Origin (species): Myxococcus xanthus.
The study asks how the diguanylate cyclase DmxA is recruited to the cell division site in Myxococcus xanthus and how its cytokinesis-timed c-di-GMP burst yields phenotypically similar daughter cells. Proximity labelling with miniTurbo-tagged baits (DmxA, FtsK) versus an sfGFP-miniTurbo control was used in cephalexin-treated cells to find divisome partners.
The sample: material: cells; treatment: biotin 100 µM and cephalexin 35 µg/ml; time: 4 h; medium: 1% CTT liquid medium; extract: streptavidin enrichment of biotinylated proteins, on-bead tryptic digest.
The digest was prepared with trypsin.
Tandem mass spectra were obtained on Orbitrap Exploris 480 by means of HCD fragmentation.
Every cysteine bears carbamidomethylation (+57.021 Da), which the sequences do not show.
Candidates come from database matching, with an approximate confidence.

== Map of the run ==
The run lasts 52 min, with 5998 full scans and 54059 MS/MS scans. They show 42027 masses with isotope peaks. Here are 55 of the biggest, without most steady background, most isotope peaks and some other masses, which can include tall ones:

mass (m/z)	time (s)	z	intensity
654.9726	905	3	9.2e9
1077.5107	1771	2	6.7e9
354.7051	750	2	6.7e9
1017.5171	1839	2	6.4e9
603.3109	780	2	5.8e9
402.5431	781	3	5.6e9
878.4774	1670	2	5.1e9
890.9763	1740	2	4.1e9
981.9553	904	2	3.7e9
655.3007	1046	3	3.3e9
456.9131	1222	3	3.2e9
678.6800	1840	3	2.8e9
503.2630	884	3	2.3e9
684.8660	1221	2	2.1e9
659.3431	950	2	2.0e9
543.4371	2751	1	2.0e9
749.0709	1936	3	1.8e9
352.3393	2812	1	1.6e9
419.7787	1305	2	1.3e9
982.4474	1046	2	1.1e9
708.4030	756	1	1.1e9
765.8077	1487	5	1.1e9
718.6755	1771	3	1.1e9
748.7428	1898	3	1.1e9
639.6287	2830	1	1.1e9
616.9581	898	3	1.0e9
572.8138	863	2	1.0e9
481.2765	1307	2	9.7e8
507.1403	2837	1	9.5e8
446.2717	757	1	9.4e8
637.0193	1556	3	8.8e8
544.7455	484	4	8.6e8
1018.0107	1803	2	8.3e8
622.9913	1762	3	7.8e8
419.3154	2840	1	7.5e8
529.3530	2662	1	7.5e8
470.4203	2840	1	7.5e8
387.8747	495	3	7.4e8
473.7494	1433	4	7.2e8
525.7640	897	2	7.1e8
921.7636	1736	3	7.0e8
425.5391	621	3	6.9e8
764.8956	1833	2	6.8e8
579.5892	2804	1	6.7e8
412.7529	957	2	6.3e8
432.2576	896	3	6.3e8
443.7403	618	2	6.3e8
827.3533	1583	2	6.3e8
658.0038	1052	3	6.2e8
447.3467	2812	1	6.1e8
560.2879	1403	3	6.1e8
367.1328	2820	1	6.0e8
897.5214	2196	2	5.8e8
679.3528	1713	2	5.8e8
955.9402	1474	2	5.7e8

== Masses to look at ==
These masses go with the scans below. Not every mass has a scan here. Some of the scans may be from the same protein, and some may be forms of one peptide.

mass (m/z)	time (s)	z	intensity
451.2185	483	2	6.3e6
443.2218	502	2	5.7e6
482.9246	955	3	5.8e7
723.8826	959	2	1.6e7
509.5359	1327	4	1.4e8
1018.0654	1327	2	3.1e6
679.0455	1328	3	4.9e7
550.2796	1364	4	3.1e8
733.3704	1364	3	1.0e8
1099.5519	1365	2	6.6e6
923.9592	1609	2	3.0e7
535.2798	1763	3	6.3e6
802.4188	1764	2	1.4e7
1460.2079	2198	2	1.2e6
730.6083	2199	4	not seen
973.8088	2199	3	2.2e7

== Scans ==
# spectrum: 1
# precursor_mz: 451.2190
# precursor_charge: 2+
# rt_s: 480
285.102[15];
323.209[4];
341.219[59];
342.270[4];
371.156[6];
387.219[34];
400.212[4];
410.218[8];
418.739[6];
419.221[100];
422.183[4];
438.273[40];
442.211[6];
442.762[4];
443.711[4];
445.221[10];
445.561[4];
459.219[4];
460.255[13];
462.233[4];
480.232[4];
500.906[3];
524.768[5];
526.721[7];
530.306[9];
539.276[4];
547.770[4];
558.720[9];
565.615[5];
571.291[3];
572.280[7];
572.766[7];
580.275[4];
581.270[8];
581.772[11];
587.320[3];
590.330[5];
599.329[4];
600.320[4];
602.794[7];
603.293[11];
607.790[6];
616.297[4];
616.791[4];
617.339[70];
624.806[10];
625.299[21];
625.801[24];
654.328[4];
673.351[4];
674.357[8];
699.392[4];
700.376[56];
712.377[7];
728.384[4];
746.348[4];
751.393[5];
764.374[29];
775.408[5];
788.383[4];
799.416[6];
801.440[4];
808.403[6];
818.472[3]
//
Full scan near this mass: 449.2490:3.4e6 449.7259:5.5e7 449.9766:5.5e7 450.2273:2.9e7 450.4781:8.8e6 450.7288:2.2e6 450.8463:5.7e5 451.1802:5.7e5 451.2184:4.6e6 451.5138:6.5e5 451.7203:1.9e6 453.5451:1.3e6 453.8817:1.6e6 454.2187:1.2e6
Peak identities: 419.22 is precursor-CH4SO²⁺; 617.34 is y6; 700.38 is y7-CH4SO; 764.37 is y7; 285.10 is b2; 530.31 is y5; 442.21 is precursor-H2O²⁺; 599.33 is y6-H2O; 746.35 is y7-H2O; 600.32 is y6-NH3
Possible peptides: {"HM(+15.99)SGGQLR": "90%"}

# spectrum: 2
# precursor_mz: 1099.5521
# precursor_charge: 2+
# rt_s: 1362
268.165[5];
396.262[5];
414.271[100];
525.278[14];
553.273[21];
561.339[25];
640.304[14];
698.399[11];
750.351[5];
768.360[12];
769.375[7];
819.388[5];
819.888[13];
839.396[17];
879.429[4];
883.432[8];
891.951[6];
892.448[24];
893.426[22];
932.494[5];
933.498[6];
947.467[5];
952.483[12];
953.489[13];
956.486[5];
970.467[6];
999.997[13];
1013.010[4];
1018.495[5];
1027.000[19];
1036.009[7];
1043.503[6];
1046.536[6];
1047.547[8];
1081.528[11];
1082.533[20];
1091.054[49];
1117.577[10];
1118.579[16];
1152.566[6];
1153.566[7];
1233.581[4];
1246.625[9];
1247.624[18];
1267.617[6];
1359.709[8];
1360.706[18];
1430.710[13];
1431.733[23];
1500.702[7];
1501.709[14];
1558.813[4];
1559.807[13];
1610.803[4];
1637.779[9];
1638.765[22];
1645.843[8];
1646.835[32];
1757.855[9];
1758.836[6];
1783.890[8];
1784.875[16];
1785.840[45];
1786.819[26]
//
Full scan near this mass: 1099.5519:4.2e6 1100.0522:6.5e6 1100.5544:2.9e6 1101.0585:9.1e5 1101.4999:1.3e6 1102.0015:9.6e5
Peak identities: 414.27 is y4; 561.34 is y5; 553.27 is b5; 839.40 is b8; 640.30 is b6; 525.28 is a5; 953.49 is b9 iso1; 952.48 is b9; 768.36 is b7; 1081.53 is b10; 698.40 is y6; 1117.58 is y10; 1246.63 is y11; 1637.78 is b15; 1359.71 is y12; 1645.84 is y15; 883.43 is y16-NH3²⁺; 1047.55 is y9 iso1; 1153.57 is b11 iso1; 1500.70 is b14; 891.95 is y16²⁺; 1046.54 is y9; 1152.57 is b11; 933.50 is y8 iso1; 750.35 is b7-H2O; 819.39 is b15²⁺; 268.17 is internal-PGL; 947.47 is y17-NH3²⁺; 932.49 is y8; 396.26 is y4-H2O; 1558.81 is y14
Possible peptides: {"LSSQHSQALEANYAHFPGLK": "99%"}

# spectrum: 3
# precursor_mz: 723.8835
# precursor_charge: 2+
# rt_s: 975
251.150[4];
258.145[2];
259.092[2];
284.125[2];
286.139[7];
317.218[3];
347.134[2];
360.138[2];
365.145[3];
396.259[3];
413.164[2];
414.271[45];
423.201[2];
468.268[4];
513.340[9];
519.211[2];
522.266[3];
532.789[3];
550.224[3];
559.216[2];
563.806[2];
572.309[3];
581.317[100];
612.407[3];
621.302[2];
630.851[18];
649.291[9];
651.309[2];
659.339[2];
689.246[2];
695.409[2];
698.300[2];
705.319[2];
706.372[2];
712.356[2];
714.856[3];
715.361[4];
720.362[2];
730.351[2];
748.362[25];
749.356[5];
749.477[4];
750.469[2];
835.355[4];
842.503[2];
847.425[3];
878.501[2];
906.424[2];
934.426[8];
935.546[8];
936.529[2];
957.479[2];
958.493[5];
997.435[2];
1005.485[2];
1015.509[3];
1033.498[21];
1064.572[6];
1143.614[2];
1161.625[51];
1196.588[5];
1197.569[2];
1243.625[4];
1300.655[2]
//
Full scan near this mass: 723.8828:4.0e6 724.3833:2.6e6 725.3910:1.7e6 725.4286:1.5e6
Peak identities: 581.32 is y11²⁺; 1161.63 is y11; 414.27 is y4; 1033.50 is b10; 630.85 is y12²⁺; 649.29 is internal-PEGEHV; 513.34 is y5; 934.43 is b9; 286.14 is b3; 1064.57 is y10; 1243.63 is b12; 715.36 is precursor-NH3²⁺; 468.27 is y9²⁺; 835.36 is b8; 612.41 is y6; 317.22 is y3; 396.26 is y4-H2O; 550.22 is internal-PEGEH; 572.31 is y11-H2O²⁺; 532.79 is y10²⁺; 284.13 is internal-PEG; 1143.61 is y11-H2O; 258.15 is a3; 413.16 is internal-PEGE; 878.50 is y8; 423.20 is internal-GEHV; 698.30 is b7; 1300.66 is b13
Possible peptides: {"GEVPEGEHVVPLGK": "99%"}

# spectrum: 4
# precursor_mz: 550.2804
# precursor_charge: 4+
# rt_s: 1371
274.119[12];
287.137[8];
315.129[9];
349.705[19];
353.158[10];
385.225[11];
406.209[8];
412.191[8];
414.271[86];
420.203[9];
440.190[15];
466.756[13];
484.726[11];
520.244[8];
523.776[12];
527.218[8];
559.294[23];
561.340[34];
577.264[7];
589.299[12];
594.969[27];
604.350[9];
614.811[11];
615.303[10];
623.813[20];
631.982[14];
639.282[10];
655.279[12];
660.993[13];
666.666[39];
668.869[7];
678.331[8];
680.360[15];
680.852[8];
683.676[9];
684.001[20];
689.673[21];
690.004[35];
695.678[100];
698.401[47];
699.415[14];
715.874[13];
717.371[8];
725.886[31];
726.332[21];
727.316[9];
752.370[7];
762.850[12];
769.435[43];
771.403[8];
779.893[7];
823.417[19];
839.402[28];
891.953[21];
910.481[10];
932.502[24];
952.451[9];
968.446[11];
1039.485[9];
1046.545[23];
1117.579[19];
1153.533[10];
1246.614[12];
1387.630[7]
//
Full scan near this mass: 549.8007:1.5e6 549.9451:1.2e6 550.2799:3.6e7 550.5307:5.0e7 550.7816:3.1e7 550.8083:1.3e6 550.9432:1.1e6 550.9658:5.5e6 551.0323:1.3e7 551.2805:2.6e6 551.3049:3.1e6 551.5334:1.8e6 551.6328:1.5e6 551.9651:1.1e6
The same neutral mass as scan 2, in a different charge state and at about the same time. The peaks in common include that scan's y4, y5, y6, y8, y9, y10, y11 and y16²⁺.
Peak identities: 695.68 is y19³⁺; 414.27 is y4; 698.40 is y6; 769.44 is y7; 666.67 is y18³⁺; 561.34 is y5; 839.40 is b8; 594.97 is y16³⁺; 932.50 is y8; 559.29 is y10²⁺; 1046.55 is y9; 891.95 is y16²⁺; 623.81 is y11²⁺; 349.71 is y6²⁺; 1117.58 is y10; 823.42 is y15²⁺; 440.19 is internal-SSQH; 680.36 is y12²⁺; 715.87 is y13²⁺; 466.76 is y8²⁺; 1246.61 is y11; 523.78 is y9²⁺; 614.81 is y11-H2O²⁺; 385.23 is y7²⁺; 615.30 is y11-NH3²⁺; 353.16 is internal-SQH; 315.13 is internal-EAN; 420.20 is b8²⁺; 771.40 is y14-NH3²⁺; 287.14 is internal-SQA; 779.89 is y14²⁺
Possible peptides: {"LSSQHSQALEANYAHFPGLK": "99%"}

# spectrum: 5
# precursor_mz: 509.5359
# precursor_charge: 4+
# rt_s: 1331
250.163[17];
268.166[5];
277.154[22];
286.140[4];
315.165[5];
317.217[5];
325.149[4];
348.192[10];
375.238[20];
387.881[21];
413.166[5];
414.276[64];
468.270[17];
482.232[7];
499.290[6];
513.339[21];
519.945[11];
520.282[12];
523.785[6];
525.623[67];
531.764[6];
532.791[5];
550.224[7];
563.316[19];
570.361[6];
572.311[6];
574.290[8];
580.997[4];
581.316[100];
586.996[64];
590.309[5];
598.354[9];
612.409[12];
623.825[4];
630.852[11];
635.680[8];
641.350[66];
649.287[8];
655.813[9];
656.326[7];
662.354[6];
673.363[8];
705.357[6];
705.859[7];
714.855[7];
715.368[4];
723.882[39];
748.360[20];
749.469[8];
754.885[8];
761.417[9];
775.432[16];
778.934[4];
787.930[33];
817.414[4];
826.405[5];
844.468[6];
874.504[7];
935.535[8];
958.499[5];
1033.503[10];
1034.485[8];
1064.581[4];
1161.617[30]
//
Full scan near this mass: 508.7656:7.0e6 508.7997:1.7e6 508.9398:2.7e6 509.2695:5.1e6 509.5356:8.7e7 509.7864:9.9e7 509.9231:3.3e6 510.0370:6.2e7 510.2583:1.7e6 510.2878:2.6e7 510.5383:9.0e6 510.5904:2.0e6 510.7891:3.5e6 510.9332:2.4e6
Relative to scan 3, this peptide measures about 588.36 Da heavier. Shared peaks include scan 3's y5, y6, y9²⁺, y10, y10²⁺, y11, y11²⁺ and y12²⁺. Shifted by that mass: that scan's b3 to 874.50 (b8 here).
Peak identities: 581.32 is y11²⁺; 525.62 is y15³⁺; 641.35 is y18³⁺; 587.00 is y17³⁺; 414.28 is y4; 723.88 is y14²⁺; 787.93 is y15²⁺; 1161.62 is y11; 277.15 is b2; 513.34 is y5; 387.88 is y11³⁺; 375.24 is y7²⁺; 563.32 is y16³⁺; 468.27 is y9²⁺; 775.43 is b7; 612.41 is y6; 630.85 is y12²⁺; 348.19 is b3; 749.47 is y7; 935.54 is y9; 550.22 is internal-PEGEH; 874.50 is b8; 523.79 is y10-H2O²⁺; 572.31 is y11-H2O²⁺; 844.47 is y16²⁺; 268.17 is internal-PLG; 413.17 is internal-PEGE; 317.22 is y3; 532.79 is y10²⁺; 315.17 is internal-KGE; 715.37 is y14-NH3²⁺; 1064.58 is y10; 778.93 is y15-H2O²⁺; 286.14 is internal-GEV
Possible peptides: {"LYAIKGEVPEGEHVVPLGK": "99%"}

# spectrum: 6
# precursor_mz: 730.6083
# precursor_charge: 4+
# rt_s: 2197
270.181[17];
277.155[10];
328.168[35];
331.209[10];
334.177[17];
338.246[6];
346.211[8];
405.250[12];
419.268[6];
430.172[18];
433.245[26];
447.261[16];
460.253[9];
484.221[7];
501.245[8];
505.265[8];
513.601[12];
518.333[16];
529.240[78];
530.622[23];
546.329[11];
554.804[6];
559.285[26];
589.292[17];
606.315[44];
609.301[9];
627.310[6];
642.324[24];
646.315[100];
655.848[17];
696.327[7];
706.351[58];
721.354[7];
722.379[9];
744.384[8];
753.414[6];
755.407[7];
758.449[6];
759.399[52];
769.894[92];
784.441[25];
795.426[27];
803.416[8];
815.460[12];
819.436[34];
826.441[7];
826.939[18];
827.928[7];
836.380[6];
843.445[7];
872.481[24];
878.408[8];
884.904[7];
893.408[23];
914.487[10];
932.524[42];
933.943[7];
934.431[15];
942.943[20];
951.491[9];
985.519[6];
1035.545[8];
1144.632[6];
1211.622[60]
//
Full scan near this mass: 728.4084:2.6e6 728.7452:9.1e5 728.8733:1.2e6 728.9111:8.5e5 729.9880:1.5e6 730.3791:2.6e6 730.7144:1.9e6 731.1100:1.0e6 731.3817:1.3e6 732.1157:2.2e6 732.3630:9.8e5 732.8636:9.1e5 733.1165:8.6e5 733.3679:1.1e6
Peak identities: 646.32 is y6; 759.40 is y7; 872.48 is y8; 893.41 is b16²⁺; 942.94 is b17²⁺; 589.29 is y5; 447.26 is internal-YLIG; 934.43 is b17-NH3²⁺; 331.21 is y3; 460.25 is y4; 722.38 is b7-H2O; 609.30 is b6-H2O; 1035.55 is y9; 933.94 is b17-H2O²⁺; 884.90 is b16-NH3²⁺; 627.31 is b6; 836.38 is b15²⁺
Possible peptides: {"EALNQALAEEMERDANVYLIGEEVGR": "90%"}

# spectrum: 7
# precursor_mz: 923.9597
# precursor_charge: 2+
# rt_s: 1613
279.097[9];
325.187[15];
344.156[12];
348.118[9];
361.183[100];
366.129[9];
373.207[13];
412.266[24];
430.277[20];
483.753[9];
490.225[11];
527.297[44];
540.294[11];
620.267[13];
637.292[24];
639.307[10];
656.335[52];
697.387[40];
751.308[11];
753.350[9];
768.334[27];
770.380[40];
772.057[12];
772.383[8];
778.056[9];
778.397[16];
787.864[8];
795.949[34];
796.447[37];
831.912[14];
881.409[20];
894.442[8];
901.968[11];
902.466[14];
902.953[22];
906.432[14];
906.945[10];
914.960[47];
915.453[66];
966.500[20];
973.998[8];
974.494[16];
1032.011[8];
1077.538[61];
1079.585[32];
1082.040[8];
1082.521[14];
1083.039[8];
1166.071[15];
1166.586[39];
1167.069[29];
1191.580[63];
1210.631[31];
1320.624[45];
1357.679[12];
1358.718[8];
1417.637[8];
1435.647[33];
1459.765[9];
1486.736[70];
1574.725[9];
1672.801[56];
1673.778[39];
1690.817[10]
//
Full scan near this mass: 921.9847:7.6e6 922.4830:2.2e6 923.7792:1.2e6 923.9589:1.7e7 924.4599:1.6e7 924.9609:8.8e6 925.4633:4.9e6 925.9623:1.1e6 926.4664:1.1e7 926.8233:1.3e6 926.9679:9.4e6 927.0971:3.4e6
Peak identities: 361.18 is y3; 1486.74 is b13; 915.45 is precursor-NH3²⁺; 1191.58 is y10; 1077.54 is y9; 1672.80 is b15; 656.34 is b6; 914.96 is precursor-H2O²⁺; 1320.62 is y11; 527.30 is b5; 770.38 is b7; 1435.65 is y12; 1079.59 is b10; 1210.63 is b11; 768.33 is y6; 637.29 is y5; 412.27 is b4; 966.50 is b9; 620.27 is y5-NH3; 344.16 is y3-NH3; 540.29 is b10²⁺; 751.31 is y6-NH3; 490.23 is y4; 639.31 is b6-NH3; 483.75 is b9²⁺; 753.35 is b7-NH3; 1574.73 is y13-NH3; 1417.64 is y12-H2O; 772.38 is b14²⁺; 787.86 is y13-NH3²⁺
Possible peptides: {"AAIRDENPVLMFEGER": "50%", "AAIRDENPVIMFEGER": "50%"}
These differ only by I and L, which have the same mass.

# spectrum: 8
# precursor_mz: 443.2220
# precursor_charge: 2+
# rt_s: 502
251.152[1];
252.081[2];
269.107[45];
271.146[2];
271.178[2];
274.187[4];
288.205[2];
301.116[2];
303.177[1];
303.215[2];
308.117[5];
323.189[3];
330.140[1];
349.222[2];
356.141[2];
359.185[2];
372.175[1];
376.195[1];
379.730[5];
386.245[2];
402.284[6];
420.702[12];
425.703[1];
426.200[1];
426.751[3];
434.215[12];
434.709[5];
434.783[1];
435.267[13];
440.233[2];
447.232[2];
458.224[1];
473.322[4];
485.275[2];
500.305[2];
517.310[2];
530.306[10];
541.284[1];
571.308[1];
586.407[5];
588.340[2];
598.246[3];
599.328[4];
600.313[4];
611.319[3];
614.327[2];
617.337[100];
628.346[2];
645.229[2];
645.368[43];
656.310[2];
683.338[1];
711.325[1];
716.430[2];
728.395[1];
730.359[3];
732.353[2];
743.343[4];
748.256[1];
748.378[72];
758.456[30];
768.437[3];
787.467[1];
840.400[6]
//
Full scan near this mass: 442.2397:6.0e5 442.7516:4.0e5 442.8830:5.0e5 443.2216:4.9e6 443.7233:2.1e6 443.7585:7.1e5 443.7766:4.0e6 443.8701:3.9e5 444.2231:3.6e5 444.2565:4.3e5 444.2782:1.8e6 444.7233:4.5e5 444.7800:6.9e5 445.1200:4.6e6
Compared with scan 1, the neutral mass is about 15.99 Da lighter. Recurring here: scan 1's y5 and y6. Shifted by that mass: that scan's b2 to 269.11, y7 to 748.38.
Peak identities: 617.34 is y6; 748.38 is y7; 269.11 is b2; 434.22 is precursor-H2O²⁺; 530.31 is y5; 434.71 is precursor-NH3²⁺; 600.31 is y6-NH3; 599.33 is y6-H2O; 598.25 is b6; 271.18 is y2-NH3; 288.21 is y2; 356.14 is b3; 330.14 is internal-SGGQ; 711.33 is b7
Possible peptides: {"HMSGGQLR": "99%"}

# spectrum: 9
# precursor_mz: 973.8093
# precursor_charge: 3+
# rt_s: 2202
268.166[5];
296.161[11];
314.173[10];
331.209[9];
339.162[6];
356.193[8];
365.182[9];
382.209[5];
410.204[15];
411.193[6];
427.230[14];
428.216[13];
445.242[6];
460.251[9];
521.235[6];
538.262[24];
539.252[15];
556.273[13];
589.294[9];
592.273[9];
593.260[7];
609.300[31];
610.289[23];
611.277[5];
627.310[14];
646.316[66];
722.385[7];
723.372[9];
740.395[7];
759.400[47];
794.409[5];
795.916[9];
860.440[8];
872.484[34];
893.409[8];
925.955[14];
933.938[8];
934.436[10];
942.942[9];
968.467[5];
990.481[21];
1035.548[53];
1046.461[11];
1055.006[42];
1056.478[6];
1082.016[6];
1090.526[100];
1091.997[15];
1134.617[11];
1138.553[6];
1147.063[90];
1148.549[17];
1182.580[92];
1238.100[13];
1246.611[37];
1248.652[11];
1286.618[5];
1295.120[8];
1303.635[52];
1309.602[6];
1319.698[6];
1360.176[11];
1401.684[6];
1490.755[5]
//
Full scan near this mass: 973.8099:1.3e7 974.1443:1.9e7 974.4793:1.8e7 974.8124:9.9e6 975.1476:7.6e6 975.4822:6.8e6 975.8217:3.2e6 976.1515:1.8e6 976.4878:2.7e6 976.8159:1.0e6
The same neutral mass as scan 6, at another charge and at about the same time. The peaks in common include scan 6's b17²⁺, y3, y4, y5, y6, y7, y8 and y9.
Peak identities: 1090.53 is y19²⁺; 1182.58 is y21²⁺; 1147.06 is y20²⁺; 646.32 is y6; 1035.55 is y9; 1303.64 is y23²⁺; 759.40 is y7; 1055.01 is y18²⁺; 1246.61 is y22²⁺; 872.48 is y8; 609.30 is b6-H2O; 538.26 is b5-H2O; 610.29 is b6-NH3; 990.48 is y17²⁺; 410.20 is b4-H2O; 539.25 is b5-NH3; 925.96 is y16²⁺; 627.31 is b6; 427.23 is internal-ALNQ; 1238.10 is y22-NH3²⁺; 428.22 is b4; 556.27 is b5; 1360.18 is y24²⁺; 296.16 is b3-H2O; 1248.65 is y11; 1134.62 is y10; 314.17 is b3; 934.44 is b17-NH3²⁺; 795.92 is y14²⁺; 589.29 is y5; 331.21 is y3; 460.25 is y4; 723.37 is b7-NH3; 942.94 is b17²⁺; 356.19 is internal-LNQ; 1295.12 is b23²⁺; 860.44 is y15²⁺; 893.41 is b16²⁺; 933.94 is b17-H2O²⁺; 722.39 is b7-H2O; 740.40 is b7; 1082.02 is y19-NH3²⁺; 1319.70 is y12; 1138.55 is y20-NH3²⁺; 411.19 is b4-NH3; 794.41 is b8-NH3
Possible peptides: {"EALNQALAEEMERDANVYLIGEEVGR": "99%"}

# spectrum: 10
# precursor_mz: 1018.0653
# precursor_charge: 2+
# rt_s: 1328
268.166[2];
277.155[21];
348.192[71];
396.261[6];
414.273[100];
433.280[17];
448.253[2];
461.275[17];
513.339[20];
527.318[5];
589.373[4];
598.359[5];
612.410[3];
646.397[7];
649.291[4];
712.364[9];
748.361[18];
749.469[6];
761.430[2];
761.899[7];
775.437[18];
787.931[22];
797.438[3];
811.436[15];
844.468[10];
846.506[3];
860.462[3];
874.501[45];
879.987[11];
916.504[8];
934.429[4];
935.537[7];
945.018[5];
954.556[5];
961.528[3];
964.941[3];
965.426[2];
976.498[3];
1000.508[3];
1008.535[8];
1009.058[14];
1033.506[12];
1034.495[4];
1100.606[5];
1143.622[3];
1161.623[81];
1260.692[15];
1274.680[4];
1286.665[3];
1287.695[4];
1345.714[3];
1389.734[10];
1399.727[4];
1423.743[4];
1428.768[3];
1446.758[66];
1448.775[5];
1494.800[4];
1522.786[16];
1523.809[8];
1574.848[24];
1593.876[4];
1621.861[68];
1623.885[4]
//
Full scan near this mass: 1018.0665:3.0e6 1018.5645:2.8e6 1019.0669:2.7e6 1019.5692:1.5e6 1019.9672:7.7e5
The same neutral mass as scan 5, at another charge and at about the same time. Shared peaks include that scan's y4, y5, y6, y7, y9, y11, y15²⁺ and y16²⁺.
Peak identities: 414.27 is y4; 1161.62 is y11; 348.19 is b3; 1621.86 is b15; 1446.76 is y14; 874.50 is b8; 1574.85 is y15; 787.93 is y15²⁺; 277.16 is b2; 513.34 is y5; 775.44 is b7; 461.28 is b4; 433.28 is a4; 1522.79 is b14; 811.44 is b15²⁺; 1260.69 is y12; 1009.06 is precursor-H2O²⁺; 879.99 is y17²⁺; 844.47 is y16²⁺; 1389.73 is y13; 712.36 is b13²⁺; 916.50 is b17²⁺; 761.90 is b14²⁺; 646.40 is b6; 935.54 is y9; 396.26 is y4-H2O; 749.47 is y7; 1100.61 is b10; 945.02 is b18²⁺; 589.37 is b5; 1423.74 is b13; 649.29 is internal-PEGEHV; 1494.80 is a14; 961.53 is y18²⁺; 846.51 is a8; 1143.62 is y11-H2O; 1286.67 is b12; 1428.77 is y14-H2O; 612.41 is y6; 268.17 is internal-PLG
Possible peptides: {"LYAIKGEVPEGEHVVPLGK": "99%"}

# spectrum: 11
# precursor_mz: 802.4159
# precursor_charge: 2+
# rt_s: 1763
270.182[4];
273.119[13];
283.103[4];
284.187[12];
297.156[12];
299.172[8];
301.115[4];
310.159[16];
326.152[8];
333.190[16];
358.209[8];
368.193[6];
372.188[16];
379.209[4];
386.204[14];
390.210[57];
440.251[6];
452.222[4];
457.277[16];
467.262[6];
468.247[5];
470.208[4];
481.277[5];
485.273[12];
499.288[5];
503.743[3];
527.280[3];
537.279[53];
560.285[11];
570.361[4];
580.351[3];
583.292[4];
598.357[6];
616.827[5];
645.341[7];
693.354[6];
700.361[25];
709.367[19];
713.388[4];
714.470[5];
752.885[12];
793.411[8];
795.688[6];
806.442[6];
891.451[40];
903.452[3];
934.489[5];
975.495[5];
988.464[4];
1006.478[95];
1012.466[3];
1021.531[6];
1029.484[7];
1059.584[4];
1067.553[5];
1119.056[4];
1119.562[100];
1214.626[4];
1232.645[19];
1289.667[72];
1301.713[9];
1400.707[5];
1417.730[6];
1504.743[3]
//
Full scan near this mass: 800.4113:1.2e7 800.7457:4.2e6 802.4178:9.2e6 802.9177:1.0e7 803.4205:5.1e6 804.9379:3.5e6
Peak identities: 1119.56 is y8; 1006.48 is y7; 1289.67 is y10; 390.21 is y4; 537.28 is y5; 891.45 is y6; 700.36 is y11-H2O²⁺; 709.37 is y11²⁺; 1232.65 is y9; 333.19 is y3; 372.19 is b4; 457.28 is a5; 386.20 is internal-SQGL; 273.12 is internal-SQG; 485.27 is b5; 752.89 is y12²⁺; 297.16 is b3-H2O; 560.29 is y8²⁺; 793.41 is precursor-H2O²⁺; 299.17 is internal-QGL; 645.34 is y10²⁺; 1417.73 is y11; 467.26 is b5-H2O; 598.36 is b6; 468.25 is b5-NH3; 616.83 is y9²⁺; 1400.71 is y11-NH3; 1067.55 is b8; 713.39 is b7; 470.21 is internal-DK(+226.08); 583.29 is internal-LDK(+226.08); 1214.63 is b9; 570.36 is a6; 988.46 is y7-H2O; 503.74 is y7²⁺; 580.35 is b6-H2O
Possible peptides: {"VSQGLLDK(+226.08)FGSAR": "90%"}

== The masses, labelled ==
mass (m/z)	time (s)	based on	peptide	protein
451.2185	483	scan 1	HM(+15.99)SGGQLR	pdhB
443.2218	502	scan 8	HMSGGQLR	pdhB
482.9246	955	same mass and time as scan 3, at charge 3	GEVPEGEHVVPLGK	pdhB
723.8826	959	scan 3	GEVPEGEHVVPLGK	pdhB
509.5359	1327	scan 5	LYAIKGEVPEGEHVVPLGK	pdhB
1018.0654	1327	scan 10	LYAIKGEVPEGEHVVPLGK	pdhB
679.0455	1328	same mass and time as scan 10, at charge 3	LYAIKGEVPEGEHVVPLGK	pdhB
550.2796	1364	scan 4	LSSQHSQALEANYAHFPGLK	pdhB
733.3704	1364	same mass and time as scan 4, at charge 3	LSSQHSQALEANYAHFPGLK	pdhB
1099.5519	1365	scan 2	LSSQHSQALEANYAHFPGLK	pdhB
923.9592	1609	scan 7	AAIRDENPVLMFEGER (I or L uncertain)	pdhB
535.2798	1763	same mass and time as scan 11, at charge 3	VSQGLLDK(+226.08)FGSAR	pdhB
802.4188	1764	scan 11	VSQGLLDK(+226.08)FGSAR	pdhB
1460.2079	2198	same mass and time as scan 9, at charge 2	EALNQALAEEMERDANVYLIGEEVGR	pdhB
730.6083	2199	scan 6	EALNQALAEEMERDANVYLIGEEVGR	pdhB
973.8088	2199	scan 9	EALNQALAEEMERDANVYLIGEEVGR	pdhB

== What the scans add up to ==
- Scans 1, 2, 3, 4, 5, 6, 7, 8, 9, 10 and 11: 7 peptides of Pyruvate dehydrogenase beta subunit (pdhB, Q6ZZC5). These scans cover residues 8-33, 40-52, 103-110, 125-144 and 160-194 of its 328 residues.